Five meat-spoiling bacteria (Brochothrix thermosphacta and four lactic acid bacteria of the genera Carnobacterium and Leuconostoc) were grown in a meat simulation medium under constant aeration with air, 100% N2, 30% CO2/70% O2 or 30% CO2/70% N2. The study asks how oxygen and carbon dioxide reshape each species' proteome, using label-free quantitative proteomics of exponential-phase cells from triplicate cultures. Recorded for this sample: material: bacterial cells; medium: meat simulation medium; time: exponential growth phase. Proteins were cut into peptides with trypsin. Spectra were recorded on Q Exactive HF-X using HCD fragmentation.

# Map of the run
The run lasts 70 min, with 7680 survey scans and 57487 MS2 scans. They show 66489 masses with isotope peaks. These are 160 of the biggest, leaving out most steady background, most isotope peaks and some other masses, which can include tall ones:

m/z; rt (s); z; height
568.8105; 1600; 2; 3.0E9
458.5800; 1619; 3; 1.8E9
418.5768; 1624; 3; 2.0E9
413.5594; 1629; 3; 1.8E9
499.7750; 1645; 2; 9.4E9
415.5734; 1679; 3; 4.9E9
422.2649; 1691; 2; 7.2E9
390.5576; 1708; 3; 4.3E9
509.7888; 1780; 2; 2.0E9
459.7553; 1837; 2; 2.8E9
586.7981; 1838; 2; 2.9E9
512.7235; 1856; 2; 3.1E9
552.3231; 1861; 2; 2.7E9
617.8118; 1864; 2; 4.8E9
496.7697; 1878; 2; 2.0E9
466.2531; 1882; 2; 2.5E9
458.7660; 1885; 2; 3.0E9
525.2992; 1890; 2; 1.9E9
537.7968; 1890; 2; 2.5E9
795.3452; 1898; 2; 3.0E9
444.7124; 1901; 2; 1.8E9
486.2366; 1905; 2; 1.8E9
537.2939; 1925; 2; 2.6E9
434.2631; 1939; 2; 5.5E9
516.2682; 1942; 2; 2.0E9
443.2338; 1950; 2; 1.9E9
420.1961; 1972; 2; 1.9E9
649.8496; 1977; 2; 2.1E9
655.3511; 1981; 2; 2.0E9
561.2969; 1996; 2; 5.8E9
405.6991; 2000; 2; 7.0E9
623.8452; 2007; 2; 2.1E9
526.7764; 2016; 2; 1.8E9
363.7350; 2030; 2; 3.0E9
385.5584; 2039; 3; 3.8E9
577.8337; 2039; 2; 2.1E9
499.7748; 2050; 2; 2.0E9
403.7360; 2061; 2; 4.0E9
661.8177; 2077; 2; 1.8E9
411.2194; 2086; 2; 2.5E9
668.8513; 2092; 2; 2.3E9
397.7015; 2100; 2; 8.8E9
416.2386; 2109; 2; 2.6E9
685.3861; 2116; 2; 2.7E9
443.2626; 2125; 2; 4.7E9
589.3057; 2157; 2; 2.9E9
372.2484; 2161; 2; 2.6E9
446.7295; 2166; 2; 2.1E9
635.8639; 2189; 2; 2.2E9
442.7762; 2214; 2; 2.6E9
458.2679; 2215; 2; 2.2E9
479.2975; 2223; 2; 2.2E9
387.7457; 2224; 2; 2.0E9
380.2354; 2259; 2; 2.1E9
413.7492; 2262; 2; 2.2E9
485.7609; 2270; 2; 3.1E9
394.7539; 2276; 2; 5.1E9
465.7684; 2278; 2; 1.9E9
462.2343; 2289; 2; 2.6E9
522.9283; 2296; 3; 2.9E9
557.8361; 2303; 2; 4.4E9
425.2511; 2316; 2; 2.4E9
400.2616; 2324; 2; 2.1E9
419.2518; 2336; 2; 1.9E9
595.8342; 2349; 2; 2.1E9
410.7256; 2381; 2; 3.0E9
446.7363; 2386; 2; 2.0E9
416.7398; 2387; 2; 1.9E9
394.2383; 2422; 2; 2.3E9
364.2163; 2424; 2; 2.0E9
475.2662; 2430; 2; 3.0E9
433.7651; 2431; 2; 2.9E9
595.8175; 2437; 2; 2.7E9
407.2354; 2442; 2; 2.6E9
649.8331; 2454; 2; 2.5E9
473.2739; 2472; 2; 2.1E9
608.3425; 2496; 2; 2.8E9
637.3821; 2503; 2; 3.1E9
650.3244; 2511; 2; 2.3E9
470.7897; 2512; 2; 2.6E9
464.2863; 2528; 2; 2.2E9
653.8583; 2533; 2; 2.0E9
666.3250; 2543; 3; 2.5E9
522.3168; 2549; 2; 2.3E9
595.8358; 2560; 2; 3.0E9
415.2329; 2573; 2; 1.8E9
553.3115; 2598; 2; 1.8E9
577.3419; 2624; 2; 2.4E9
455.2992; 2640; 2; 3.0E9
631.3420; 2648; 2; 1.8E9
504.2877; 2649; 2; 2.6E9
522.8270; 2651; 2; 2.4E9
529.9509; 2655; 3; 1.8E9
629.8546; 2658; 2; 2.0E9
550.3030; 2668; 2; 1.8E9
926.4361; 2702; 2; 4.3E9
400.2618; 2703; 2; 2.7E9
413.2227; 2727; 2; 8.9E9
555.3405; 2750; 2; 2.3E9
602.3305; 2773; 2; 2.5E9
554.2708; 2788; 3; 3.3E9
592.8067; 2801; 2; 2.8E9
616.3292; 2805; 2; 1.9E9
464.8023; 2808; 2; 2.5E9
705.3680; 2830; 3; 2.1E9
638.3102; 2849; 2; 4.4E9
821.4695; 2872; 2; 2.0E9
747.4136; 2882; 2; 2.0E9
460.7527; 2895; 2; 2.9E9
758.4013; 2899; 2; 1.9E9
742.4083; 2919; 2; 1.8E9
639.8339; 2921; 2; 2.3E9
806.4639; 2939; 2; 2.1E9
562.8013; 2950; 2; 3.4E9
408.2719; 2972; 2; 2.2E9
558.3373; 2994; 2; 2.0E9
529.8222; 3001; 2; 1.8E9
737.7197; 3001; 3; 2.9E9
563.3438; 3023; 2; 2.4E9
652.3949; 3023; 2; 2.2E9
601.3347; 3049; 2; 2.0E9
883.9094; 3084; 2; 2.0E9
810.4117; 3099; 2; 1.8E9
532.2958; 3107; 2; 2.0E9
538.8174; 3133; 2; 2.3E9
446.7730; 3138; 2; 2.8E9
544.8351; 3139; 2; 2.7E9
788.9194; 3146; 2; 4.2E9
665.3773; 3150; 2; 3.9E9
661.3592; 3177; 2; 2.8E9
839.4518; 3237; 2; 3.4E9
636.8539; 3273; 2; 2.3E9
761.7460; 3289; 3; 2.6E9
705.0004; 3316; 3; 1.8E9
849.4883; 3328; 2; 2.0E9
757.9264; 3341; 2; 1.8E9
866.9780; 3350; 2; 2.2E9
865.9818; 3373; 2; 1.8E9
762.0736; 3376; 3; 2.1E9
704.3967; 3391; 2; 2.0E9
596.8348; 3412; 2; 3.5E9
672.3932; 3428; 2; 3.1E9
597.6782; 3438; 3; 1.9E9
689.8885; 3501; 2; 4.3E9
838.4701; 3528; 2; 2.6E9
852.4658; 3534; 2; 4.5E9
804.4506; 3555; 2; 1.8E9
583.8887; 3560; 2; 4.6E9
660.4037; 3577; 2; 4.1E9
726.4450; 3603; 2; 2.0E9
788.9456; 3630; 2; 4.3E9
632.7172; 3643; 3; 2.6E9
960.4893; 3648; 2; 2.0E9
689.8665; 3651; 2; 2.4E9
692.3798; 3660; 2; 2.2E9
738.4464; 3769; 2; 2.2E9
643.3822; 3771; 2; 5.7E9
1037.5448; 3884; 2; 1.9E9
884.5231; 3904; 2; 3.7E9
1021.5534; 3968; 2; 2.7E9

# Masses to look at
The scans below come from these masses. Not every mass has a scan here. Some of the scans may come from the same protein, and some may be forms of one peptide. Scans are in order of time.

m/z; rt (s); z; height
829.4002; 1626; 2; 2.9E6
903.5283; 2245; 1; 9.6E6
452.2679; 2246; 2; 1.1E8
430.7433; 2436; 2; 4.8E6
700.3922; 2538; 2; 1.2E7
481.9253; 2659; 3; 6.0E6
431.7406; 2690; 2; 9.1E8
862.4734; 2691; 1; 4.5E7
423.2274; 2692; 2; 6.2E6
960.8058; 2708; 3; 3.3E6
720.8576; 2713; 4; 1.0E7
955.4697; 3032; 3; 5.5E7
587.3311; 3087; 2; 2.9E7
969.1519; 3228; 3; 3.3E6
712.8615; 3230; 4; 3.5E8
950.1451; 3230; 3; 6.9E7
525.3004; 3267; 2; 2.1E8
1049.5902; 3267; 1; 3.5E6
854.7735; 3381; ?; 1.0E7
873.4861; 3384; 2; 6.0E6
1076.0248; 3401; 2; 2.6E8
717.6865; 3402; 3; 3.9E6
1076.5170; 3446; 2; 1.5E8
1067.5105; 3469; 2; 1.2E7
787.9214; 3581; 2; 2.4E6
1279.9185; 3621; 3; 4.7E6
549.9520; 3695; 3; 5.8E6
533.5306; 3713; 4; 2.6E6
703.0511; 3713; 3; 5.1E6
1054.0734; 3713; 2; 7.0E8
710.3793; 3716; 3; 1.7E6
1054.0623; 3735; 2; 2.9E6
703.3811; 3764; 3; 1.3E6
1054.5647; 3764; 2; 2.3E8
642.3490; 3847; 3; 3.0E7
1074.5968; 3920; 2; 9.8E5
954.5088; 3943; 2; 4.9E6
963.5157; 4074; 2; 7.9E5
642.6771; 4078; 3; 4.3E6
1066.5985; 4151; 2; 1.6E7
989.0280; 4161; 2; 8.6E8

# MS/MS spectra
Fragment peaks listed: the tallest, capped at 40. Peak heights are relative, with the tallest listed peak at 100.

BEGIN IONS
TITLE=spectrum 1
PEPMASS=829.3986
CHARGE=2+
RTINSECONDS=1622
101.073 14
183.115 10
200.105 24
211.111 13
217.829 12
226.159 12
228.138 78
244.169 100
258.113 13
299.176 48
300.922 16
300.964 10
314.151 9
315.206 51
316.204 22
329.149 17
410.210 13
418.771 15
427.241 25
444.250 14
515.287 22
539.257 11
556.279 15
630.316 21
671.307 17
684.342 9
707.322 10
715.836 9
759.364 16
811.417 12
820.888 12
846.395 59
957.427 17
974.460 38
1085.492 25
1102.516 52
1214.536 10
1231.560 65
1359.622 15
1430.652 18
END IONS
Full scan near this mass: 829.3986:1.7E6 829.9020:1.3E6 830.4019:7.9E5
Assigned peaks: y2 244.169 | y3 315.206 | y4 444.250 | y5 515.287 | y6 630.316 | y7 759.364 | y8 846.395 | y9 974.460 | y10 1102.516 | y11 1231.560 | y12 1359.622 | y13 1430.652 | y13(2+) 715.836 | b2 228.138 | b3 299.176 | b4 427.241 | b5 556.279 | b6 684.342 | b11 1214.536 | y2-H2O 226.159 | y9-NH3 957.427 | y10-NH3 1085.492 | y12-H2O(2+) 671.307 | y13-NH3(2+) 707.322 | b2-NH3 211.111 | b4-NH3 410.210 | b5-NH3 539.257 | parent-NH3(2+) 820.888 | int AQ 200.105 | int QE 258.113 | int NAQ 314.151 | int AQE 329.149 | imm(Q) 101.073
Potential peptides:
1. LNAQEQQSEDAEAPK, confident, 99%
Protein: DNA-binding protein (BTBSAS_30092, A0A291KE66)

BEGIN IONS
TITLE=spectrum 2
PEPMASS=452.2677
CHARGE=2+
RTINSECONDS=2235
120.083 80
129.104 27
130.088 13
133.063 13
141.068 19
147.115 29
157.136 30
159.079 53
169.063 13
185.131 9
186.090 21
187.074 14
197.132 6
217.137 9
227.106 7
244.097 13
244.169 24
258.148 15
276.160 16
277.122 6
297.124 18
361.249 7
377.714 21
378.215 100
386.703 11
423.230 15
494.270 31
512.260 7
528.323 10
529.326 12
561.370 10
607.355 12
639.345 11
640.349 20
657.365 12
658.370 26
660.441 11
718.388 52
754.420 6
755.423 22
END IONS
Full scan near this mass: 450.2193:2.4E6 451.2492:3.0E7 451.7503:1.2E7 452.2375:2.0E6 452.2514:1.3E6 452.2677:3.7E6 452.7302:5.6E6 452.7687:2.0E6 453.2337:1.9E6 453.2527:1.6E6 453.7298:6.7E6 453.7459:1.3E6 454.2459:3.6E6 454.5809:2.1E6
Assigned peaks: y1 147.115 | y3 361.249 | y5 561.370 | y6 660.441 | b2 244.097 | y1-H2O 129.104 | y1-NH3 130.088
Potential peptides:
1. DQVTVTLK, probable, 90%
Protein: DNA-binding protein (BTBSAS_30092, A0A291KE66)

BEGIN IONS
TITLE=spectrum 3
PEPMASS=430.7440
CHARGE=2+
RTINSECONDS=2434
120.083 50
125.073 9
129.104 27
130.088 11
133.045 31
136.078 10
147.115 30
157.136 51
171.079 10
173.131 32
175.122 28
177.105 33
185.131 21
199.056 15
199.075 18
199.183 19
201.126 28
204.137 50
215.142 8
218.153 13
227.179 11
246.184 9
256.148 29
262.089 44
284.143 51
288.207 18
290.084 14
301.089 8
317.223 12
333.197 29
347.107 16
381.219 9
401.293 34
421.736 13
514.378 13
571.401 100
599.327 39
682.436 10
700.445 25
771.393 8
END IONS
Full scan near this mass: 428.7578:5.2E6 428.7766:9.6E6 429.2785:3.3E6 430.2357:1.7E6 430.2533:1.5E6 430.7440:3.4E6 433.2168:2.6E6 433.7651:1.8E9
Assigned peaks: y1 175.122 | y2 288.207 | y3 401.293 | y4 514.378 | y5 571.401 | y6 700.445 | b2 290.084 | b3 347.107 | y6-H2O 682.436 | a1 133.045 | a2 262.089 | parent-H2O(2+) 421.736
Potential peptides:
1. C(cam)EGLIIR, confident, 99%
Protein: DNA repair protein RecO (recO, A0A1D2LHL8)

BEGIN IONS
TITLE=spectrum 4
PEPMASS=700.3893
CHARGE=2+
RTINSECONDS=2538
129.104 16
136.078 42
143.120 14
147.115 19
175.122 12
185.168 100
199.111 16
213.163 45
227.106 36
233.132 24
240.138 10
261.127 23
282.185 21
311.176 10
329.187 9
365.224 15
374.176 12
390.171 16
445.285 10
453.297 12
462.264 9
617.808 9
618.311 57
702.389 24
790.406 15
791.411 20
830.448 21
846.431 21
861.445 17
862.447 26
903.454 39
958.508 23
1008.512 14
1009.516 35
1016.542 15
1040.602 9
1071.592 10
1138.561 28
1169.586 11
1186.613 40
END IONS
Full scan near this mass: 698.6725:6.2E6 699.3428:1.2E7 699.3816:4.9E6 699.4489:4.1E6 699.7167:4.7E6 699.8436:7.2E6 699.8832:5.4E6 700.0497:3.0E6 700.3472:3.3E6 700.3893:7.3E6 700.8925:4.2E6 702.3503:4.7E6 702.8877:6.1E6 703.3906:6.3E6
Assigned peaks: y1 175.122 | y6 702.389 | y7 830.448 | y8 958.508 | y9 1071.592 | b4 329.187 | b4-H2O 311.176 | a2 143.120
Potential peptides:
1. GLGTLQQGEVIER, probable, 90%
Protein: DNA repair protein RecO (recO, A0A1D2LHL8)
Probably mixed in: YPEFASEEGQLK (2+, m/z 699.34): y1 147.115 | b2 261.127 | b3 390.171 | y4 445.285 | y7 790.406 | y8 861.445 | y9 1008.512

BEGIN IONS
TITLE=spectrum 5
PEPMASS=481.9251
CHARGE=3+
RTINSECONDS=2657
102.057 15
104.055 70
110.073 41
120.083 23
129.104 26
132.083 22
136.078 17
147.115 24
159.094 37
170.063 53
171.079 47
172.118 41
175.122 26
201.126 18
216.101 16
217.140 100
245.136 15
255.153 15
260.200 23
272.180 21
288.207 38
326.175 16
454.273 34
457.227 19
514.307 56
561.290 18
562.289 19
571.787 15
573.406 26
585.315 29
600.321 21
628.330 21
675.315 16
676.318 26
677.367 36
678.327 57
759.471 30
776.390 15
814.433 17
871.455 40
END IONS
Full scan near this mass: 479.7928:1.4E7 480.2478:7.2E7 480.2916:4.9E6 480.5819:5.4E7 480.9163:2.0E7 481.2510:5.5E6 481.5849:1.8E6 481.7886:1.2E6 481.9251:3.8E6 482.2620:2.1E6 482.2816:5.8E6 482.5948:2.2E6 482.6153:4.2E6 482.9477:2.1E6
Assigned peaks: y1 175.122 | y2 288.207 | y4 514.307 | y5 677.367 | y6 814.433 | y7 871.455 | y10(2+) 600.321 | b2 245.136 | b8-NH3(2+) 457.227 | a2 217.140 | imm(E) 102.057 | imm(M) 104.055 | imm(H) 110.073 | imm(Y) 136.078
Potential peptides:
1. MLNTLGHYPELR, confident, 99%
Protein: DNA repair protein RecO (recO, A0A1D2LHL8)
Probably mixed in: KPVEMTGESLIIK (3+, m/z 482.28): y1 147.115 | y2 260.200 | b4 454.273 | y5 573.406 | b5 585.315 | y7 759.471

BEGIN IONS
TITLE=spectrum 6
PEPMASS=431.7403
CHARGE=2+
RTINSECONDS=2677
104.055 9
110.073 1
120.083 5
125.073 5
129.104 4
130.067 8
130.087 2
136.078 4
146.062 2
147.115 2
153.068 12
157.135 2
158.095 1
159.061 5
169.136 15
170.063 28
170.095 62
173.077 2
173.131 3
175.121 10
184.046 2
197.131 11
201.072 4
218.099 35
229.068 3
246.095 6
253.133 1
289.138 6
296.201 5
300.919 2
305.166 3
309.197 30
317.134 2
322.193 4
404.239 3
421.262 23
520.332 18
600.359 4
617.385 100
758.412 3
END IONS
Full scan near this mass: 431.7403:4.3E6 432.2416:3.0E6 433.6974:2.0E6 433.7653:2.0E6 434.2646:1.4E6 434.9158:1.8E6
Assigned peaks: y1 175.121 | y2 322.193 | y3 421.262 | y4 520.332 | y5 617.385 | y5(2+) 309.197 | b2 246.095 | y1-NH3 158.095 | y2-NH3 305.166 | y3-NH3 404.239 | y5-NH3 600.359 | b2-NH3 229.068 | a2 218.099 | int PV-CO 169.136 | int PV 197.131 | int PVV 296.201 | imm(M) 104.055 | imm(F) 120.083
Potential peptides:
1. NMPVVFR, confident, 99%
Protein: Alpha-ketoacid dehydrogenase subunit beta (pdhB, A0A1D2LSI4)

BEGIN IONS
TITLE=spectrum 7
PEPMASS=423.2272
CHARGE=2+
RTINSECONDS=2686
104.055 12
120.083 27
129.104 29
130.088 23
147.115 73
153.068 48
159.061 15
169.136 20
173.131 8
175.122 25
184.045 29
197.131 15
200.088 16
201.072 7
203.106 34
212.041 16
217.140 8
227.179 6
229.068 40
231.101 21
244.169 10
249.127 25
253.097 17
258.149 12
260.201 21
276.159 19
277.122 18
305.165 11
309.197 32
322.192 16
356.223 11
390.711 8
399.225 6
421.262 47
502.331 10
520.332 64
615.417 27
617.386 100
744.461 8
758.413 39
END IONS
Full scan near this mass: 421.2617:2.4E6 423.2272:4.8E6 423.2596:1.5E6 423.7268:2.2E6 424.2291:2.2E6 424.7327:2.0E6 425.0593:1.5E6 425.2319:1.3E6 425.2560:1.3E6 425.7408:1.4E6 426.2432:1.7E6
Compared with scan 6, this peptide measures about 17.03 Da lighter. Recurring here: that scan's y1, y2, y3, y4, y5 and y5(2+). Moved by the same mass: that scan's b2 to 229.068.
Assigned peaks: y1 175.122 | y2 322.192 | y3 421.262 | y4 520.332 | y5 617.386 | y5(2+) 309.197 | b2 229.068 | y2-NH3 305.165 | b2-NH3 212.041 | a2 201.072 | int PV-CO 169.136 | int PV 197.131 | imm(M) 104.055 | imm(F) 120.083
Potential peptides:
1. N(-nh3)MPVVFR, likely, 70%
Protein: Alpha-ketoacid dehydrogenase subunit beta (pdhB, A0A1D2LSI4), if the peptide is right

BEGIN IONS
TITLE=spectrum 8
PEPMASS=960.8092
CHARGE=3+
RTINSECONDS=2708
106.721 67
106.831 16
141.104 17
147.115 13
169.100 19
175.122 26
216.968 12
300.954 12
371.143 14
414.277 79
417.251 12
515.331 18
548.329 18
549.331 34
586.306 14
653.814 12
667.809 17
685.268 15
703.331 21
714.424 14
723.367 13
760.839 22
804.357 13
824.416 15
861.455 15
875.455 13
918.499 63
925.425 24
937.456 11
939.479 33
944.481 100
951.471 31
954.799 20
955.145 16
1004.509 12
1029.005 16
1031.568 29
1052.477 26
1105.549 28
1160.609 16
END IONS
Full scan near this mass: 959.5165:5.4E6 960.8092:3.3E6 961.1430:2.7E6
Assigned peaks: y1 147.115 | y4 414.277 | y5 515.331 | y7 714.424 | y8 861.455 | y10 1031.568 | y11 1160.609 | y19(2+) 1029.005 | b2 169.100 | b7 586.306 | b8 723.367 | b9 824.416 | b13(2+) 667.809 | b14(2+) 703.331 | b15(2+) 760.839 | b16(2+) 804.357 | b18(2+) 925.425 | a2 141.104 | parent-CH4SO(3+) 939.479 | parent-H2O(3+) 954.799
Potential peptides:
1. APFGGGVHTPEM(ox)HADSLEGLM(ox)AQTPGLK, confident, 99%
Protein: Alpha-ketoacid dehydrogenase subunit beta (pdhB, A0A1D2LSI4)

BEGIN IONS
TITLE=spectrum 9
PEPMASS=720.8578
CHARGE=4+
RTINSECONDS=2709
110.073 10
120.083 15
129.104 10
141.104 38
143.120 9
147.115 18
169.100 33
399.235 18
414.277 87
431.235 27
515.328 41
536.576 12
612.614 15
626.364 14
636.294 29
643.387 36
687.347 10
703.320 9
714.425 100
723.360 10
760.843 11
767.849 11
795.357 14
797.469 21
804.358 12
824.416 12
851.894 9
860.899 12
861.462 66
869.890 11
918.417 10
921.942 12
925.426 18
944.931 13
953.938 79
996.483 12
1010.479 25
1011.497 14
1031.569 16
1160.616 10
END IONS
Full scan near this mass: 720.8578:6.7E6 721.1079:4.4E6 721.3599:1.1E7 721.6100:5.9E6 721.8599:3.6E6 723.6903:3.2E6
The same neutral mass as scan 8, in a different charge state and at about the same time. Recurring here: scan 8's b18(2+), y1, y4, y5, y7, y8, y10 and y11.
Assigned peaks: y1 147.115 | y4 414.277 | y5 515.328 | y6 643.387 | y7 714.425 | y8 861.462 | y8(2+) 431.235 | y10 1031.569 | y11 1160.616 | b2 169.100 | b9 824.416 | b15(2+) 760.843 | b16(2+) 804.358 | b16(3+) 536.576 | b17(2+) 860.899 | b18(2+) 925.426 | b19(2+) 953.938 | b19(3+) 636.294 | b20(2+) 1010.479 | y1-H2O 129.104 | y6-NH3 626.364 | y8-CH4SO(2+) 399.235 | b16-H2O(2+) 795.357 | b17-H2O(2+) 851.894 | b19-H2O(2+) 944.931 | a2 141.104 | imm(H) 110.073 | imm(F) 120.083
Potential peptides:
1. APFGGGVHTPEM(ox)HADSLEGLM(ox)AQTPGLK, confident, 99%
Protein: Alpha-ketoacid dehydrogenase subunit beta (pdhB, A0A1D2LSI4)

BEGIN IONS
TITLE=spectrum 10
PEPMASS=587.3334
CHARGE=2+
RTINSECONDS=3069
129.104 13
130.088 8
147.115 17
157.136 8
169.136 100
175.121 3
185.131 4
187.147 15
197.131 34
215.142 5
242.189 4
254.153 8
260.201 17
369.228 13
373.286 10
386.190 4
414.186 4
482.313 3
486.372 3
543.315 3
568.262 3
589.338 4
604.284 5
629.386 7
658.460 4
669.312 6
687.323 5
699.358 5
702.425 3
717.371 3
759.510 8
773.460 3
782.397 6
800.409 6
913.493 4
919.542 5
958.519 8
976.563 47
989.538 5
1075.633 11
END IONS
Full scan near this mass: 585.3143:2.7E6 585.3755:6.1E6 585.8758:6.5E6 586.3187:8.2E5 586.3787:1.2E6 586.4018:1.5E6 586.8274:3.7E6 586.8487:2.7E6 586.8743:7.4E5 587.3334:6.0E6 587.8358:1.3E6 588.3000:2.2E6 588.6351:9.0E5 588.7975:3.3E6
Assigned peaks: y1 175.121 | y3 369.228 | y4 482.313 | y5 629.386 | y8 958.519 | b2 215.142 | b2-H2O 197.131 | a2 187.147
Potential peptides:
1. TLDDVFIPPR as its M+1 isotope, likely, 80%
Protein: Ribonuclease R (rnr, A0A1D2JW07), if the peptide is right

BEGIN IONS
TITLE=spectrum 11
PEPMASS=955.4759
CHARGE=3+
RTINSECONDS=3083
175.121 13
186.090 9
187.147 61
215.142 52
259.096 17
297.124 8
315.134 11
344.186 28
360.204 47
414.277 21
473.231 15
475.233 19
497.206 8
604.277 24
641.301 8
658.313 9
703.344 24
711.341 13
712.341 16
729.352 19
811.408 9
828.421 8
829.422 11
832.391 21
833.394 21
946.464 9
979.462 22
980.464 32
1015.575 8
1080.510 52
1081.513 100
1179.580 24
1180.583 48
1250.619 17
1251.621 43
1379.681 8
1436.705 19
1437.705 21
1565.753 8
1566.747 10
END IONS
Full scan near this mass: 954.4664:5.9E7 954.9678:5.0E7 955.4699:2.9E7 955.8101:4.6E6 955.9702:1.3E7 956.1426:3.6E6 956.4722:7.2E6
Assigned peaks: y4 414.277 | y10 1015.575 | y8-NH3 828.421 | y22-H2O(2+) 1180.583
Potential peptides:
1. APFGGGVHTPEM(ox)HADSLEGLMAQTPGLK, possible, 45%
2. APFGGGVHTPEMHADSLEGLM(ox)AQTPGLK, unlikely, 15%
Positional isomers that this scan does not fully resolve.
Protein: Alpha-ketoacid dehydrogenase subunit beta (pdhB, A0A1D2LSI4), if the peptide is right

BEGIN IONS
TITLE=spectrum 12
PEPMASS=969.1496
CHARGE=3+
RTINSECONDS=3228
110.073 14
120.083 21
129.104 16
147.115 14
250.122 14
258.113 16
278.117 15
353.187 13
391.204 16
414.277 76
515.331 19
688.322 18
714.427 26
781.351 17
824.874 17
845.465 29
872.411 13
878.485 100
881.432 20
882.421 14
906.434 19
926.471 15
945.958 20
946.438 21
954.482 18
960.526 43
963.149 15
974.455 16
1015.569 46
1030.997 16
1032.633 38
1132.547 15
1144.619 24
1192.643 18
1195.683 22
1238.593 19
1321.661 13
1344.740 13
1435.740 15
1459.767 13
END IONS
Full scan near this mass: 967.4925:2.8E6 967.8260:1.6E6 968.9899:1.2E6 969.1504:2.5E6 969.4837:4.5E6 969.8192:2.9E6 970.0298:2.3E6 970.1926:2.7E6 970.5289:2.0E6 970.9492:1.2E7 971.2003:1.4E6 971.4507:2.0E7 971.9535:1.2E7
Assigned peaks: y1 147.115 | y4 414.277 | y5 515.331 | y7 714.427 | y8 845.465 | y10 1015.569 | y11 1144.619 | y13 1344.740 | y14 1459.767 | b9 881.432 | b12 1238.593 | b13(2+) 688.322 | b15(2+) 781.351 | b16(2+) 824.874 | b19(2+) 974.455 | b20(2+) 1030.997 | y1-H2O 129.104 | b17-H2O(2+) 872.411 | parent-H2O(3+) 963.149 | imm(H) 110.073 | imm(F) 120.083
Potential peptides:
1. (cam)-APFGGGVHTPEMHADSLEGLMAQTPGLK, unlikely, 25%
Protein: Alpha-ketoacid dehydrogenase subunit beta (pdhB, A0A1D2LSI4), if the peptide is right

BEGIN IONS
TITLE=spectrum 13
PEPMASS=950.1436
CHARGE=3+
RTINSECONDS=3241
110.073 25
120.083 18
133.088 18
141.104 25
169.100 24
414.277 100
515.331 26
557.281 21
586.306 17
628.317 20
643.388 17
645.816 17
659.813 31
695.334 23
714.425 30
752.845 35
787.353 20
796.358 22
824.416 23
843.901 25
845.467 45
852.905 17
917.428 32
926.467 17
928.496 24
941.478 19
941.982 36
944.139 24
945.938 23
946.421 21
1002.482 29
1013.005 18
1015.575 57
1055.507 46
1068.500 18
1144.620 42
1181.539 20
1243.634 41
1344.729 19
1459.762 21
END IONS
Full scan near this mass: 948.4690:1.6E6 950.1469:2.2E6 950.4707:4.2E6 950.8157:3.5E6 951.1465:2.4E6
Against scan 9, this peptide measures about 31.99 Da lighter. Recurring here: that scan's b2, b9, y4, y5, y6 and y7.
Assigned peaks: y4 414.277 | y5 515.331 | y6 643.388 | y7 714.425 | y8 845.467 | y10 1015.575 | y11 1144.620 | y13 1344.729 | y14 1459.762 | y19(2+) 1013.005 | y27(3+) 926.467 | b2 169.100 | b7 586.306 | b9 824.416 | b13(2+) 659.813 | b14(2+) 695.334 | b15(2+) 752.845 | b16(2+) 796.358 | b17(2+) 852.905 | b18(2+) 917.428 | b19(2+) 945.938 | b20(2+) 1002.482 | b16-H2O(2+) 787.353 | b17-H2O(2+) 843.901 | a2 141.104 | parent-H2O(3+) 944.139 | imm(H) 110.073 | imm(F) 120.083
Potential peptides:
1. APFGGGVHTPEMHADSLEGLMAQTPGLK, confident, 99%
Protein: Alpha-ketoacid dehydrogenase subunit beta (pdhB, A0A1D2LSI4)

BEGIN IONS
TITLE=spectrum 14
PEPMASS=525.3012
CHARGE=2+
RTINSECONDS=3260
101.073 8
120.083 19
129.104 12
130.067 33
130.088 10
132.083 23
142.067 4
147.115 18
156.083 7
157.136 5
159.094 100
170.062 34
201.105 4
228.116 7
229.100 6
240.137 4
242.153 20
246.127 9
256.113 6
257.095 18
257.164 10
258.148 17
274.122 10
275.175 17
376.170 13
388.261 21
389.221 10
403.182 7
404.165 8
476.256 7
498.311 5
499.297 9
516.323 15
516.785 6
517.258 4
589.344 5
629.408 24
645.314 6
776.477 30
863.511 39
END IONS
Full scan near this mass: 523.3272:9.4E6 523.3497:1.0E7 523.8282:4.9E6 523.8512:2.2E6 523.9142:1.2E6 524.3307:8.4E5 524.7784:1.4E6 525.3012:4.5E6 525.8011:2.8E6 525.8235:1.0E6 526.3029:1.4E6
Assigned peaks: y1 147.115 | y2 275.175 | y3 388.261 | y4 516.323 | y5 629.408 | y6 776.477 | y7 863.511 | b2 274.122 | y1-H2O 129.104 | y1-NH3 130.088 | y2-H2O 257.164 | y2-NH3 258.148 | y4-H2O 498.311 | y4-NH3 499.297 | b2-H2O 256.113 | b3-H2O 403.182 | b5-NH3 645.314 | a2 246.127 | parent-NH3(2+) 516.785 | int LQ 242.153 | int FLQ 389.221 | int SFLQ 476.256 | imm(Q) 101.073 | imm(F) 120.083 | imm(W) 159.094
Potential peptides:
1. WSFLQIQK, confident, 99%
Protein: DNA-binding protein (BTBSAS_30092, A0A291KE66)

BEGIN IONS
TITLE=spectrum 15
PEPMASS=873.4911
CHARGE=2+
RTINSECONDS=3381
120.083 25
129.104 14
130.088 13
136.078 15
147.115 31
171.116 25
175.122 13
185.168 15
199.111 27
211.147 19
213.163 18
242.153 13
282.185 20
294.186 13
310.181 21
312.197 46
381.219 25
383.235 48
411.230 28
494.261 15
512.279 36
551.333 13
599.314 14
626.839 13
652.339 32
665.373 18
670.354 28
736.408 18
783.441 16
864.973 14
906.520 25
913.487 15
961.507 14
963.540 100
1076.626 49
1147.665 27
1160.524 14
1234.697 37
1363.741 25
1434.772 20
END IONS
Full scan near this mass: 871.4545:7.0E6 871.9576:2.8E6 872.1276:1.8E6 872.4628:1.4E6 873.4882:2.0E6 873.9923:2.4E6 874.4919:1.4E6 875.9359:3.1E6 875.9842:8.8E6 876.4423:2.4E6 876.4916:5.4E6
Assigned peaks: y1 147.115 | y2 310.181 | y3 381.219 | y5 551.333 | y6 665.373 | y7 736.408 | y9 906.520 | y10 963.540 | y11 1076.626 | y12 1147.665 | y13 1234.697 | y14 1363.741 | y15 1434.772 | b2 199.111 | b3 312.197 | b4 383.235 | b5 512.279 | b6 599.314 | b7 670.354 | b8 783.441 | y1-H2O 129.104 | y1-NH3 130.088 | b3-H2O 294.186 | b7-H2O 652.339 | a2 171.116 | parent-NH3(2+) 864.973 | int PL 211.147 | int AIG 242.153 | int PLA 282.185 | int PLAE 411.230 | imm(Y) 136.078
Potential peptides:
1. TPLAESAIGGLANGLAYK, confident, 99%
Protein: Alpha-ketoacid dehydrogenase subunit beta (pdhB, A0A1D2LSI4)

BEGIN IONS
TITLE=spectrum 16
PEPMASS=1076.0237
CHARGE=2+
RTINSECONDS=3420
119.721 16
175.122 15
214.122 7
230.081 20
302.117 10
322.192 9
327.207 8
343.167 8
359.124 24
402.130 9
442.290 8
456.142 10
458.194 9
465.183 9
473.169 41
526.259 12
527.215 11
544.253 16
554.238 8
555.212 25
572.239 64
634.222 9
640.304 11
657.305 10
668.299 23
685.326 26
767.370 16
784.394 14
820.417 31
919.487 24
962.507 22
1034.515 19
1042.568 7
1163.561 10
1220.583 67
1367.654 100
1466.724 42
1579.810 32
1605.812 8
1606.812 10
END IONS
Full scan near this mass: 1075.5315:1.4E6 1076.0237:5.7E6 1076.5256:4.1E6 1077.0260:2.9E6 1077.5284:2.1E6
Assigned peaks: y1 175.122 | y2 322.192 | y8 820.417 | y9 919.487 | y10 1034.515 | y11 1163.561 | y12 1220.583 | y13 1367.654 | y14 1466.724 | y15 1579.810 | b2 230.081 | b3 359.124 | b4 473.169 | b5 572.239 | b6 685.326 | b7 784.394 | b4-NH3 456.142 | b5-NH3 555.212 | b6-NH3 668.299 | b7-NH3 767.370 | int NV 214.122 | int NVL 327.207 | int ENV 343.167 | int DENV 458.194
Potential peptides:
1. NDENVLVFGEDVGNNGGVFR, confident, 99%
Protein: Alpha-ketoacid dehydrogenase subunit beta (pdhB, A0A1D2LSI4)

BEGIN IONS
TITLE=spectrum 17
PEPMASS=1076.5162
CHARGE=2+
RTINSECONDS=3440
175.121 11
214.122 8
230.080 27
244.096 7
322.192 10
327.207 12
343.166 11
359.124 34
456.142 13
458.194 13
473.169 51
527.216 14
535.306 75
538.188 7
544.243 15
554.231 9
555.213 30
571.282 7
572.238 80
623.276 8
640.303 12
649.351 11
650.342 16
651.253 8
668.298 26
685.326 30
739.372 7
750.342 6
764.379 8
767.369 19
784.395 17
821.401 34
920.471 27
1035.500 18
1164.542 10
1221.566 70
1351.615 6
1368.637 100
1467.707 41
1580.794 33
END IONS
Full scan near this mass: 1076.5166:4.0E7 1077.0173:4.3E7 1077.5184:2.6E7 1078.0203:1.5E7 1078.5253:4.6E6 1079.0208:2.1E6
Relative to scan 16, the neutral mass is about 0.99 Da heavier. Recurring here: that scan's b2, b3, b4, b5, b6, b7, y1 and y2. Moved by the same mass: that scan's y8 to 821.401, y9 to 920.471, y10 to 1035.500, y11 to 1164.542, y12 to 1221.566.
Assigned peaks: y1 175.121 | y2 322.192 | y5 535.306 | y7 764.379 | y8 821.401 | y9 920.471 | y10 1035.500 | y11 1164.542 | y12 1221.566 | y13 1368.637 | y14 1467.707 | y15 1580.794 | b2 230.080 | b3 359.124 | b4 473.169 | b5 572.238 | b6 685.326 | b7 784.395 | y13-NH3 1351.615 | b4-NH3 456.142 | b5-H2O 554.231 | b5-NH3 555.213 | b6-NH3 668.298 | b7-NH3 767.369 | a5 544.243 | int NV 214.122 | int EN 244.096 | int NVL 327.207 | int ENV 343.166 | int DENV 458.194
Potential peptides:
1. NDENVLVFGEDVGNN(deam)GGVFR, probable, 85%
2. NDENVLVFGEDVGN(deam)NGGVFR, unlikely, 10%
Positional isomers that this scan does not fully resolve.
Protein: Alpha-ketoacid dehydrogenase subunit beta (pdhB, A0A1D2LSI4)

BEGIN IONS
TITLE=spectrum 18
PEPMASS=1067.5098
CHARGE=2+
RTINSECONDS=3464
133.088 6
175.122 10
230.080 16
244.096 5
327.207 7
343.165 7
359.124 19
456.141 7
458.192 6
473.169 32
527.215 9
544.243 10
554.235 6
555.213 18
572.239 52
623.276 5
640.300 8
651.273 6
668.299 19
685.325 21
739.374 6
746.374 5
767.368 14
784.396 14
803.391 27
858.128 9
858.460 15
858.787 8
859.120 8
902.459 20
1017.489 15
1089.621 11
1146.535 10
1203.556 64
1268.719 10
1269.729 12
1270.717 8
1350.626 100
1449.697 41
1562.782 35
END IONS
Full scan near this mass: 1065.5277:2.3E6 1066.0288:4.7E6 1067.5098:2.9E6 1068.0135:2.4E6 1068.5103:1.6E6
Assigned peaks: y1 175.122 | y7 746.374 | y8 803.391 | y9 902.459 | y10 1017.489 | y11 1146.535 | y12 1203.556 | y13 1350.626 | y14 1449.697 | y15 1562.782 | b2 230.080 | b3 359.124 | b4 473.169 | b5 572.239 | b6 685.325 | b7 784.396 | b4-NH3 456.141 | b5-NH3 555.213 | b6-NH3 668.299 | b7-NH3 767.368 | a5 544.243 | int EN 244.096 | int NVL 327.207 | int ENV 343.165 | int DENV 458.192
Potential peptides:
1. NDENVLVFGEDVGN(-nh3)NGGVFR, unlikely, 35%
2. NDENVLVFGEDVGNN(-nh3)GGVFR, unlikely, 35%
Positional isomers that this scan does not fully resolve.
Protein: Alpha-ketoacid dehydrogenase subunit beta (pdhB, A0A1D2LSI4), if the peptide is right

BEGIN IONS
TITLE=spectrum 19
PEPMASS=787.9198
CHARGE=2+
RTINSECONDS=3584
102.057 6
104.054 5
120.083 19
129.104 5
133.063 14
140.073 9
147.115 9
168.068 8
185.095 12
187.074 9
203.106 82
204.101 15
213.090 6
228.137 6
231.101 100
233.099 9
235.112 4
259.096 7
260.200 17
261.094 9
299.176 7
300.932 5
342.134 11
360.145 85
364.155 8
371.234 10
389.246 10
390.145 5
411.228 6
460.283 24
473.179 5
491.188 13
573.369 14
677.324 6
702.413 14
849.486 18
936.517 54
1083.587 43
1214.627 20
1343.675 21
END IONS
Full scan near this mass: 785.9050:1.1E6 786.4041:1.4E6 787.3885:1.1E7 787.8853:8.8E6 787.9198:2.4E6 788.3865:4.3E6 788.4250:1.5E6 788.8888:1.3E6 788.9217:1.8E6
Assigned peaks: y1 133.063 | y2 204.101 | y2-NH3 187.074 | imm(F) 120.083
Potential peptides:
1. VFDTPLAESAIGGLAN, possible, 50%
Protein: Alpha-ketoacid dehydrogenase subunit beta (pdhB, A0A1D2LSI4), if the peptide is right

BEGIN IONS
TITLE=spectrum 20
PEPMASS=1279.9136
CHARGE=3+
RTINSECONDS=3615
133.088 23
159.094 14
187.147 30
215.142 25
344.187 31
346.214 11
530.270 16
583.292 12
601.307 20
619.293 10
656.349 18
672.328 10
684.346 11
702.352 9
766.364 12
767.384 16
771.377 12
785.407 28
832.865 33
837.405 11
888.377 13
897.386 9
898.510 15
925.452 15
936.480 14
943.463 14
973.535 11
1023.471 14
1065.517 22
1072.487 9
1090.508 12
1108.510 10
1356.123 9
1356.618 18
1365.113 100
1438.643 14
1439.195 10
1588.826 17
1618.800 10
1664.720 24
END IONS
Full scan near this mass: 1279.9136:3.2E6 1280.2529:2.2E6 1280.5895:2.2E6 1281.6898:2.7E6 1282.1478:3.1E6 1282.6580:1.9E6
Assigned peaks: y3 346.214 | y5 656.349 | y6 771.377 | y8 1023.471 | y13 1664.720 | y13(2+) 832.865 | y14(2+) 897.386 | y22(2+) 1365.113 | y23(2+) 1438.643 | b2 215.142 | b3 344.187 | b4 530.270 | b5 601.307 | b6 702.352 | b10 1108.510 | y14-H2O(2+) 888.377 | y22-H2O(2+) 1356.123 | y22-NH3(2+) 1356.618 | b5-H2O 583.292 | b6-H2O 684.346 | b9-H2O 943.463 | b10-H2O 1090.508 | a2 187.147 | int PPFYN 619.293 | int PPFYNF 766.364 | imm(W) 159.094
Potential peptides:
1. TLEWATTSAM(ox)PPFYNFAVEPEWNDHDDFYAQK as its M+1 isotope, probable, 85%
Protein: Quinol oxidase subunit 1 (qoxB, A0A1D2KGB1)

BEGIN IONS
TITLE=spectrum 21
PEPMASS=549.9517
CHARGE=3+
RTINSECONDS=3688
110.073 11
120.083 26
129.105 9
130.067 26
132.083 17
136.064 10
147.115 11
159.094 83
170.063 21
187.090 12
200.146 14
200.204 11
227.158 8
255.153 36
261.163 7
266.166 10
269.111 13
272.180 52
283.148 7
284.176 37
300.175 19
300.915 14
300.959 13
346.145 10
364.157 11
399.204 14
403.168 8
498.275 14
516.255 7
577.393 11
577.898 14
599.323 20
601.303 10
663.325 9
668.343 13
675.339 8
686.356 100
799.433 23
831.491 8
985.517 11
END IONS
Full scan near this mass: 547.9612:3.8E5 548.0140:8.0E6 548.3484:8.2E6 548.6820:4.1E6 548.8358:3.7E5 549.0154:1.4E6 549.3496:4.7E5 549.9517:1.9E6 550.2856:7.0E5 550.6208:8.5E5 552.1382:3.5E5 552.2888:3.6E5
Assigned peaks: y1 147.115 | y2 284.176 | y3 399.204 | y4 498.275 | y5 599.323 | y6 686.356 | y8 985.517 | y10(2+) 601.303 | b2 300.175 | b5 663.325 | y1-H2O 129.105 | y2-H2O 266.166 | y6-H2O 668.343 | a2 272.180 | int LF 261.163 | int FSE-H2O 346.145 | int FSE 364.157 | int SEW 403.168 | int SEWI 516.255 | imm(H) 110.073 | imm(F) 120.083 | imm(W) 159.094
Potential peptides:
1. WLFSEWISTVDHK, confident, 99%
Protein: Quinol oxidase subunit 1 (qoxB, A0A1D2KGB1)

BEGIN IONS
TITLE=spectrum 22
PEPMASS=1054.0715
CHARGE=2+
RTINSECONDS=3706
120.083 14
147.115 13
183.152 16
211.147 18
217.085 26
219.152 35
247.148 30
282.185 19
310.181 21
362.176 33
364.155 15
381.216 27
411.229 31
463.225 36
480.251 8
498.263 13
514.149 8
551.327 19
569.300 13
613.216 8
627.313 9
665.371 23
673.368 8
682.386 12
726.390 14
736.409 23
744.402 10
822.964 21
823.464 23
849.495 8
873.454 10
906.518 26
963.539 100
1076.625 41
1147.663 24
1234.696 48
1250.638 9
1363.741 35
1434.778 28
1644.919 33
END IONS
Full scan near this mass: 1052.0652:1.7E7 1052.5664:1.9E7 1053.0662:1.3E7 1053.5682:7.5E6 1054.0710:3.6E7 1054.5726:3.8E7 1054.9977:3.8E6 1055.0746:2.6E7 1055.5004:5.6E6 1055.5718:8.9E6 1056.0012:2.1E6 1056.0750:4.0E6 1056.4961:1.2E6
Compared with scan 15, the neutral mass is about 361.16 Da heavier. Shared peaks include that scan's y7, y9, y10, y11, y12, y13, y14 and y15. Moved by the same mass: scan 15's b3 to 673.368 (b6 here), b4 to 744.402 (b7 here), b5 to 873.454 (b8 here).
Assigned peaks: y1 147.115 | y2 310.181 | y3 381.216 | y5 551.327 | y6 665.371 | y7 736.409 | y8 849.495 | y9 906.518 | y10 963.539 | y11 1076.625 | y12 1147.663 | y13 1234.696 | y14 1363.741 | y15 1434.778 | y17 1644.919 | y17(2+) 822.964 | b2 247.148 | b3 362.176 | b4 463.225 | b6 673.368 | b7 744.402 | b8 873.454 | b7-H2O 726.390 | a2 219.152 | int PL-CO 183.152 | int PL 211.147 | int DT 217.085 | int PLA 282.185 | int FDT 364.155 | int PLAE 411.229 | int PLAES 498.263 | int PLAESA 569.300 | imm(F) 120.083 | y17(2+)+i 823.464
Potential peptides:
1. VFDTPLAESAIGGLANGLAYK, confident, 99%
Protein: Alpha-ketoacid dehydrogenase subunit beta (pdhB, A0A1D2LSI4)

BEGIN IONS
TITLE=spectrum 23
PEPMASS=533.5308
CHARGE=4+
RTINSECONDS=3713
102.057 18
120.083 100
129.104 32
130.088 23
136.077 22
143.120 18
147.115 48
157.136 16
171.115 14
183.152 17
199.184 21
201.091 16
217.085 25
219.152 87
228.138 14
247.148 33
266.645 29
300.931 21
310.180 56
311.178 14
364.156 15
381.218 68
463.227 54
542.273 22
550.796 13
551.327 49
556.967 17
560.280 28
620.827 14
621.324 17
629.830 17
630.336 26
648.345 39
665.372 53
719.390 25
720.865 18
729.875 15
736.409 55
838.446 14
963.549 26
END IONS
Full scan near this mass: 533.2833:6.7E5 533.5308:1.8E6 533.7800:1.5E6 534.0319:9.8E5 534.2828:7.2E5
Assigned peaks: no assignments
Potential peptides: none found

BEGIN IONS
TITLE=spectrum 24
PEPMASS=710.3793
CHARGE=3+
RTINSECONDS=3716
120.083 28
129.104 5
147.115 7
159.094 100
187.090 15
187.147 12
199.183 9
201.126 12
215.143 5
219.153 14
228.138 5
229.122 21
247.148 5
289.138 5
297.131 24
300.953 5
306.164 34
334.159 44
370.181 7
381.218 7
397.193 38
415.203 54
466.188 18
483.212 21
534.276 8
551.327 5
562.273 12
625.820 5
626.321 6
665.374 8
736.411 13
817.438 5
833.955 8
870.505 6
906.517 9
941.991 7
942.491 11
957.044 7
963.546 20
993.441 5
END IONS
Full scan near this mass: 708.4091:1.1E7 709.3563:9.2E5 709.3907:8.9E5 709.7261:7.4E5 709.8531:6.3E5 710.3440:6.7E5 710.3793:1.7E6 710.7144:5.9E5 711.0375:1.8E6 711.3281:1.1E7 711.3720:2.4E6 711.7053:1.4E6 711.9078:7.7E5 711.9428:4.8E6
Assigned peaks: y1 147.115 | y3 381.218 | y5 551.327 | y6 665.374 | y7 736.411 | y9 906.517 | y10 963.546 | y17(2+) 833.955 | y19(2+) 941.991 | b2 247.148 | y1-H2O 129.104 | a2 219.153 | imm(F) 120.083 | y19(2+)+i 942.491
Potential peptides:
1. VFDTPLAESAIGGLANGLAYK with a sodium ion in place of a proton (+21.982 Da) (unlocalised), possible, 40%
Protein: Alpha-ketoacid dehydrogenase subunit beta (pdhB, A0A1D2LSI4), if the peptide is right

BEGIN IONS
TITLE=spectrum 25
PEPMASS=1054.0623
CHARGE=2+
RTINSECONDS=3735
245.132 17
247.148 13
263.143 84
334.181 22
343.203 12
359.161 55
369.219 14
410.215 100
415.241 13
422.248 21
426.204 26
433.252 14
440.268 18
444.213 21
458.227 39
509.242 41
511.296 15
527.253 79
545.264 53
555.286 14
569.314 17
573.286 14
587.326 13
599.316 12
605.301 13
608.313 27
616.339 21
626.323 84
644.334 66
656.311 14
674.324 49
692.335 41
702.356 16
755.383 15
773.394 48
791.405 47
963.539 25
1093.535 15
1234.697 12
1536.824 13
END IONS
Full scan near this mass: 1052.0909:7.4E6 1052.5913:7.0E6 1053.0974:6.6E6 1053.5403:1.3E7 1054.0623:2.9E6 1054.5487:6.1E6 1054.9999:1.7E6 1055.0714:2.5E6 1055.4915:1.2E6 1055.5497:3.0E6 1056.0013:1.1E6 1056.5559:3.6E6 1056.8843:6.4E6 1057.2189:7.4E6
Assigned peaks: y10 963.539 | y13 1234.697 | b2 247.148 | a3 334.181
Potential peptides:
1. VFDTPLAESAIGGLANGLAYK, possible, 40%
2. KETSQSIDLNSLSLSDIEK, unlikely, 15%
Another sequence also explains some of the peaks.
Protein: Alpha-ketoacid dehydrogenase subunit beta (pdhB, A0A1D2LSI4), if the peptide is right

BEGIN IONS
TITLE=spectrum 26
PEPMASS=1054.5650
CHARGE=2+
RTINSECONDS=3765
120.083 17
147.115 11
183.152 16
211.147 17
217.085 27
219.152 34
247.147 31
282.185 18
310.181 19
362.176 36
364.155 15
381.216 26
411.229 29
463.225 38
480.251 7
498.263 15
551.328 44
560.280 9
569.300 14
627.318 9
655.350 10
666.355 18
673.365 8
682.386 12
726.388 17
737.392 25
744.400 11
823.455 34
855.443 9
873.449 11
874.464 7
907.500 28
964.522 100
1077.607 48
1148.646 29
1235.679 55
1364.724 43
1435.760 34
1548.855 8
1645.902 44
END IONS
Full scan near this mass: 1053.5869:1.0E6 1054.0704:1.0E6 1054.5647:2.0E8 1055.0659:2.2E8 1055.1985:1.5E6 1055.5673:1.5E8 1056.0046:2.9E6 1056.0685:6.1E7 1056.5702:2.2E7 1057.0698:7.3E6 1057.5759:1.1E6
Relative to scan 22, the neutral mass is about 0.99 Da heavier. Shared peaks include scan 22's b4, b6, b7, b8, y1, y2, y3 and y5. Moved by the same mass: scan 22's y6 to 666.355, y7 to 737.392, y9 to 907.500, y10 to 964.522, y11 to 1077.607.
Assigned peaks: y1 147.115 | y2 310.181 | y3 381.216 | y5 551.328 | y6 666.355 | y7 737.392 | y9 907.500 | y10 964.522 | y11 1077.607 | y12 1148.646 | y13 1235.679 | y14 1364.724 | y15 1435.760 | y16 1548.855 | y17 1645.902 | y17(2+) 823.455 | b2 247.147 | b3 362.176 | b4 463.225 | b5 560.280 | b6 673.365 | b7 744.400 | b8 873.449 | b6-H2O 655.350 | b7-H2O 726.388 | b8-H2O 855.443 | a2 219.152 | int PL-CO 183.152 | int PL 211.147 | int DT 217.085 | int PLA 282.185 | int FDT 364.155 | int PLAE 411.229 | int PLAES 498.263 | int PLAESA 569.300 | imm(F) 120.083
Potential peptides:
1. VFDTPLAESAIGGLAN(deam)GLAYK, confident, 99%
Protein: Alpha-ketoacid dehydrogenase subunit beta (pdhB, A0A1D2LSI4)

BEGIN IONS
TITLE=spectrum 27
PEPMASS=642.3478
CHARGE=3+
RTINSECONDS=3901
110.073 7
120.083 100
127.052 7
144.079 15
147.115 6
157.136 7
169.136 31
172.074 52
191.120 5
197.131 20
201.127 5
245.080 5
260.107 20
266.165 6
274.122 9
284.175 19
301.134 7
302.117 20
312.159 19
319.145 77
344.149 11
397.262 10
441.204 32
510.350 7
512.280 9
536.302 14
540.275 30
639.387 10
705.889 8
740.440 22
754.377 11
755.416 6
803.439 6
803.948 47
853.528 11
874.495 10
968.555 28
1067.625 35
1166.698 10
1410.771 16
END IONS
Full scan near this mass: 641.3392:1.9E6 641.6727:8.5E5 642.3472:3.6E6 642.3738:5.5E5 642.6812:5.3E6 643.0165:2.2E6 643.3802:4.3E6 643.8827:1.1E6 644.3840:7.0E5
Assigned peaks: y1 147.115 | y2 284.175 | y3 397.262 | y4 510.350 | y5 639.387 | y6 740.440 | y7 853.528 | y8 968.555 | y9 1067.625 | y10 1166.698 | y12 1410.771 | y12(2+) 705.889 | y13(2+) 755.416 | y14(2+) 803.948 | y14(3+) 536.302 | b2 172.074 | b3 319.145 | y2-H2O 266.165 | b3-H2O 301.134 | b3-NH3 302.117 | a2 144.079 | int PV-CO 169.136 | int PV 197.131 | int DE 245.080 | int PVD 312.159 | int VDE 344.149 | int PVDE 441.204 | int PVDEV 540.275 | imm(H) 110.073 | imm(F) 120.083
Potential peptides:
1. NGFPVDEVVDLTEILHK, confident, 99%
Protein: DNA-binding protein (BTBSAS_30092, A0A291KE66)

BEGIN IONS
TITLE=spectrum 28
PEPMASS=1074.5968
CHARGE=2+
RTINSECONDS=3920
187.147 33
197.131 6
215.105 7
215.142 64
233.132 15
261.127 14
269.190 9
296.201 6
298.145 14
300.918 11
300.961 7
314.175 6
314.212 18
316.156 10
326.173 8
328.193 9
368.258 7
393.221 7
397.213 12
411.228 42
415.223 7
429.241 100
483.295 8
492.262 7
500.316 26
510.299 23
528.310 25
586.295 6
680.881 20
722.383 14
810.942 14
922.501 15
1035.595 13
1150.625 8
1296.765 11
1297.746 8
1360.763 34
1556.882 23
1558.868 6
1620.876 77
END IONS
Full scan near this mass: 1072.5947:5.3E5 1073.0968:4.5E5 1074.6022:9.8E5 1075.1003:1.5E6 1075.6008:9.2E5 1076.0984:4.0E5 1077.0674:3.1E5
Assigned peaks: y3 393.221 | y6 722.383 | y8 922.501 | y9 1035.595 | y10 1150.625 | y12 1360.763 | y12(2+) 680.881 | y14 1620.876 | y14(2+) 810.942 | b2 215.142 | b3 314.212 | b4 429.241 | b5 528.310 | y12-CH4SO 1296.765 | y14-CH4SO 1556.882 | b2-H2O 197.131 | b3-H2O 296.201 | b4-H2O 411.228 | b5-H2O 510.299 | a2 187.147 | a5 500.316 | int VD 215.105 | int PY-CO 233.132 | int PY 261.127 | int DIS-H2O 298.145 | int VDV 314.175 | int DIS 316.156 | int PLD 326.173 | int LVD 328.193 | int PYPLD 586.295
Potential peptides:
1. TLVDVPYPLDISISEIM(ox)VK, confident, 99%
Protein: DNA-binding protein (BTBSAS_30092, A0A291KE66)

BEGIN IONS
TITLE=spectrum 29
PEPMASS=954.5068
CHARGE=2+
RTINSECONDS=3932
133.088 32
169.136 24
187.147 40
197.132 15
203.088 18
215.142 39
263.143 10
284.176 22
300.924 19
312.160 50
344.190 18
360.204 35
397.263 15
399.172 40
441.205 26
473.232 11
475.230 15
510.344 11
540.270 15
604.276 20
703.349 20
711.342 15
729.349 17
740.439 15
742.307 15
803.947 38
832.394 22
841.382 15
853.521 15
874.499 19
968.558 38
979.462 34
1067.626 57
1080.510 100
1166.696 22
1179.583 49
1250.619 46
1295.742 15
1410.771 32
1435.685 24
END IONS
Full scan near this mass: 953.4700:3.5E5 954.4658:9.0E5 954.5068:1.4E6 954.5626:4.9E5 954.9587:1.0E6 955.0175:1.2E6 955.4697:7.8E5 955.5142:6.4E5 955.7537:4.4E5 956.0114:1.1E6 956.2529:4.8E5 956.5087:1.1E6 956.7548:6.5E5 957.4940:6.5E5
Against scan 27, this peptide measures about 17.02 Da lighter. Shared peaks include that scan's y4, y6, y7, y8, y9, y10, y12 and y14(2+).
Assigned peaks: y2 284.176 | y3 397.263 | y4 510.344 | y6 740.439 | y7 853.521 | y8 968.558 | y9 1067.626 | y10 1166.696 | y11 1295.742 | y12 1410.771 | y14(2+) 803.947 | b4 399.172 | b7 742.307 | b8 841.382 | int PVD 312.160 | int PVDE 441.205 | int PVDEV 540.270
Potential peptides:
1. N(-nh3)GFPVDEVVDLTEILHK, likely, 70%
Protein: DNA-binding protein (BTBSAS_30092, A0A291KE66), if the peptide is right

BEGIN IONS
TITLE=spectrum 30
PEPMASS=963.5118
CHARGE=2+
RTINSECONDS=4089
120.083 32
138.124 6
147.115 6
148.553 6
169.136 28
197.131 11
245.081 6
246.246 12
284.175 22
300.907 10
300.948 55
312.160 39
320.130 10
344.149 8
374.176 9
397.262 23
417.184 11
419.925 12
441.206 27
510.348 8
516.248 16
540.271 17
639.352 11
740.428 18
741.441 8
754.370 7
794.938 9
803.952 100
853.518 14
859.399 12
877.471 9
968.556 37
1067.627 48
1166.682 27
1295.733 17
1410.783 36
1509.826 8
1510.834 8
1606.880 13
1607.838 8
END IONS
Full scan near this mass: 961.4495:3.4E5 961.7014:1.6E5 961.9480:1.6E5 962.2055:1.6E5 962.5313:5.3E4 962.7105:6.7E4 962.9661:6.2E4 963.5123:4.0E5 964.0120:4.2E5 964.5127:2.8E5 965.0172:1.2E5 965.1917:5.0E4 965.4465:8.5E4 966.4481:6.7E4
Against scan 27, the neutral mass is about 0.99 Da heavier. Shared peaks include that scan's y4, y6, y7, y8, y9, y10, y12 and y14(2+). Moved by the same mass: scan 27's b3 to 320.130.
Assigned peaks: y1 147.115 | y2 284.175 | y3 397.262 | y4 510.348 | y6 740.428 | y7 853.518 | y8 968.556 | y9 1067.627 | y10 1166.682 | y11 1295.733 | y12 1410.783 | y13 1509.826 | y14 1606.880 | y14(2+) 803.952 | y15(2+) 877.471 | b3 320.130 | b4 417.184 | b5 516.248 | b8 859.399 | y11-H2O(2+) 639.352 | y14-H2O(2+) 794.938 | int PV-CO 169.136 | int PV 197.131 | int DE 245.081 | int PVD 312.160 | int VDE 344.149 | int PVDE 441.206 | int PVDEV 540.271 | imm(F) 120.083 | y13+i 1510.834
Potential peptides:
1. N(deam)GFPVDEVVDLTEILHK, confident, 98%
Protein: DNA-binding protein (BTBSAS_30092, A0A291KE66)

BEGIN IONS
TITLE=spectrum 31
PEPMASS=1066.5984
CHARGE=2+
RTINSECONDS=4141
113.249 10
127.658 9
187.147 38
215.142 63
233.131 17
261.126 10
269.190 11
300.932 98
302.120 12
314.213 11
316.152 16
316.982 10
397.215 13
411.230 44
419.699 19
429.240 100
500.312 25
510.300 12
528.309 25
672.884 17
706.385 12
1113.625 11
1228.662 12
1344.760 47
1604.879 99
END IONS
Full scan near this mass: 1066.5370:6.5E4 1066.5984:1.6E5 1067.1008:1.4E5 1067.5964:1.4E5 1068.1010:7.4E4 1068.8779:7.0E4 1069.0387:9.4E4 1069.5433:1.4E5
Against scan 28, the neutral mass is about 16.00 Da lighter. Shared peaks include scan 28's b2, b3, b4 and b5. Moved by the same mass, divided by the ion's charge: scan 28's y6 to 706.385, y12 to 1344.760, y12(2+) to 672.884, y14 to 1604.879.
Assigned peaks: y6 706.385 | y9(2+) 510.300 | y12 1344.760 | y12(2+) 672.884 | y14 1604.879 | b2 215.142 | b3 314.213 | b4 429.240 | b5 528.309 | b4-H2O 411.230 | a2 187.147 | a5 500.312 | int PY-CO 233.131 | int PY 261.126 | int DIS 316.152
Potential peptides:
1. TLVDVPYPLDISISEIMVK, probable, 90%
Protein: DNA-binding protein (BTBSAS_30092, A0A291KE66)

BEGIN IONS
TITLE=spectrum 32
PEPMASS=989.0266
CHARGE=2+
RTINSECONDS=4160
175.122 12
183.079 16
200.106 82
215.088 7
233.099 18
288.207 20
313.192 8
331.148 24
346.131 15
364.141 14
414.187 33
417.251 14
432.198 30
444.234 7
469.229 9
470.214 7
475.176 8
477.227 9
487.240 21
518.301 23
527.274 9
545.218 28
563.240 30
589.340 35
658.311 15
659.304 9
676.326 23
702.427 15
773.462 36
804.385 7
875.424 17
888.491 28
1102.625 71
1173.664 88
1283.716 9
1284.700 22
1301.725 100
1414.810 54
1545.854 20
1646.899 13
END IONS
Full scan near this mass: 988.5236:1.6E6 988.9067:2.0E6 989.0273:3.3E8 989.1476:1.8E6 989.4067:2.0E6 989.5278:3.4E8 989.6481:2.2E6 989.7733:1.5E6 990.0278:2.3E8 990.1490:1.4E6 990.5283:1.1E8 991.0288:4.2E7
Assigned peaks: y1 175.122 | y2 288.207 | y3 417.251 | y4 518.301 | y5 589.340 | y6 702.427 | y7 773.462 | y8 888.491 | y10 1102.625 | y11 1173.664 | y12 1301.725 | y13 1414.810 | y14 1545.854 | y15 1646.899 | b2 200.106 | b3 331.148 | b4 432.198 | b5 563.240 | b6 676.326 | b7 804.385 | b8 875.424 | y12-H2O 1283.716 | y12-NH3 1284.700 | b2-NH3 183.079 | b4-H2O 414.187 | b6-H2O 658.311 | b6-NH3 659.304 | int MT-H2O 215.088 | int MT 233.099 | int IQA 313.192 | int MTM-H2O 346.131 | int MTM 364.141 | int MIQA 444.234 | int MTMI 477.227
Potential peptides:
1. AQMTMIQAITDALATELR, confident, 99%
Protein: Alpha-ketoacid dehydrogenase subunit beta (pdhB, A0A1D2LSI4)

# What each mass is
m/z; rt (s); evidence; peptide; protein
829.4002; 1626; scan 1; LNAQEQQSEDAEAPK; DNA-binding protein (A0A291KE66)
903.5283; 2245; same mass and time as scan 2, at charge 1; DQVTVTLK; DNA-binding protein (A0A291KE66)
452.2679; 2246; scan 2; DQVTVTLK; DNA-binding protein (A0A291KE66)
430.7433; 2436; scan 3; C(cam)EGLIIR; recO
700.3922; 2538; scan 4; GLGTLQQGEVIER; recO
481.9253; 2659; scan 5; MLNTLGHYPELR; recO
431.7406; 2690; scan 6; NMPVVFR; pdhB
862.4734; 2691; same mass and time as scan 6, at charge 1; NMPVVFR; pdhB
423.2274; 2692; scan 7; N(-nh3)MPVVFR (uncertain); pdhB, if the peptide is right
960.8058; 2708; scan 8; APFGGGVHTPEM(ox)HADSLEGLM(ox)AQTPGLK; pdhB
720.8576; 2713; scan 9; APFGGGVHTPEM(ox)HADSLEGLM(ox)AQTPGLK; pdhB
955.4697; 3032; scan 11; APFGGGVHTPEM(ox)HADSLEGLMAQTPGLK (only a guess); pdhB, if the peptide is right
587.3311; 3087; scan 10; TLDDVFIPPR as its M+1 isotope (uncertain); rnr, if the peptide is right
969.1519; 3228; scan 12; (cam)-APFGGGVHTPEMHADSLEGLMAQTPGLK (only a guess); pdhB, if the peptide is right
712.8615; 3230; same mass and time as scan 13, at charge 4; APFGGGVHTPEMHADSLEGLMAQTPGLK; pdhB
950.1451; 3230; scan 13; APFGGGVHTPEMHADSLEGLMAQTPGLK; pdhB
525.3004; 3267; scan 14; WSFLQIQK; DNA-binding protein (A0A291KE66)
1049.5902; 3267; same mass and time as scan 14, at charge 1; WSFLQIQK; DNA-binding protein (A0A291KE66)
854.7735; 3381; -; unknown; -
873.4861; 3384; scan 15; TPLAESAIGGLANGLAYK; pdhB
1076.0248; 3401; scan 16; NDENVLVFGEDVGNNGGVFR; pdhB
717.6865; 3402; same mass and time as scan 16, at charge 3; NDENVLVFGEDVGNNGGVFR; pdhB
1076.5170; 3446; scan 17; NDENVLVFGEDVGNN(deam)GGVFR (site uncertain); pdhB
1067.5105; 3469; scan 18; NDENVLVFGEDVGN(-nh3)NGGVFR (only a guess); pdhB, if the peptide is right
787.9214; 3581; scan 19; VFDTPLAESAIGGLAN (uncertain); pdhB, if the peptide is right
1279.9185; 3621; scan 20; TLEWATTSAM(ox)PPFYNFAVEPEWNDHDDFYAQK as its M+1 isotope; qoxB
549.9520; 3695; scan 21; WLFSEWISTVDHK; qoxB
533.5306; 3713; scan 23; unknown; -
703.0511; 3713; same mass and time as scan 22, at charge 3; VFDTPLAESAIGGLANGLAYK; pdhB
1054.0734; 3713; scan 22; VFDTPLAESAIGGLANGLAYK; pdhB
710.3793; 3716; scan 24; VFDTPLAESAIGGLANGLAYK with a sodium ion in place of a proton (+21.982 Da) (unlocalised) (only a guess); pdhB, if the peptide is right
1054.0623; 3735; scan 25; VFDTPLAESAIGGLANGLAYK (only a guess); pdhB, if the peptide is right
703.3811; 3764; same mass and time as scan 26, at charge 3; VFDTPLAESAIGGLAN(deam)GLAYK; pdhB
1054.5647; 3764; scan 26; VFDTPLAESAIGGLAN(deam)GLAYK; pdhB
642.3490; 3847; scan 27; NGFPVDEVVDLTEILHK; DNA-binding protein (A0A291KE66)
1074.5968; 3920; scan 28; TLVDVPYPLDISISEIM(ox)VK; DNA-binding protein (A0A291KE66)
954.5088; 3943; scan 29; N(-nh3)GFPVDEVVDLTEILHK (uncertain); DNA-binding protein (A0A291KE66), if the peptide is right
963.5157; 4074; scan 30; N(deam)GFPVDEVVDLTEILHK; DNA-binding protein (A0A291KE66)
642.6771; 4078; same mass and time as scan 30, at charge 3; N(deam)GFPVDEVVDLTEILHK; DNA-binding protein (A0A291KE66)
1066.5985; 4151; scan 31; TLVDVPYPLDISISEIMVK; DNA-binding protein (A0A291KE66)
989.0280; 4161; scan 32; AQMTMIQAITDALATELR; pdhB

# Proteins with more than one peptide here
- Scans 1, 2, 14, 27, 28, 30 and 31: 5 peptides of DNA-binding protein (BTBSAS_30092, A0A291KE66). These scans cover residues 4-11, 14-30, 52-59, 71-89 and 149-163 of its 179 residues. Scan 29 may belong here too.
- Scans 3, 4 and 5: 3 peptides of DNA repair protein RecO (recO, A0A1D2LHL8). These scans cover residues 4-10, 64-76 and 138-149 of its 257 residues.
- Scans 6, 8, 9, 13, 15, 16, 17, 22, 26 and 32: 6 peptides of Alpha-ketoacid dehydrogenase subunit beta (pdhB, A0A1D2LSI4). These scans cover residues 2-39, 53-73 and 110-144 of its 325 residues. Scans 7, 11, 12, 18, 19, 24 and 25 may belong here too.
- Scans 20 and 21: 2 peptides of Quinol oxidase subunit 1 (qoxB, A0A1D2KGB1). These scans cover residues 45-57 and 537-568 of its 663 residues.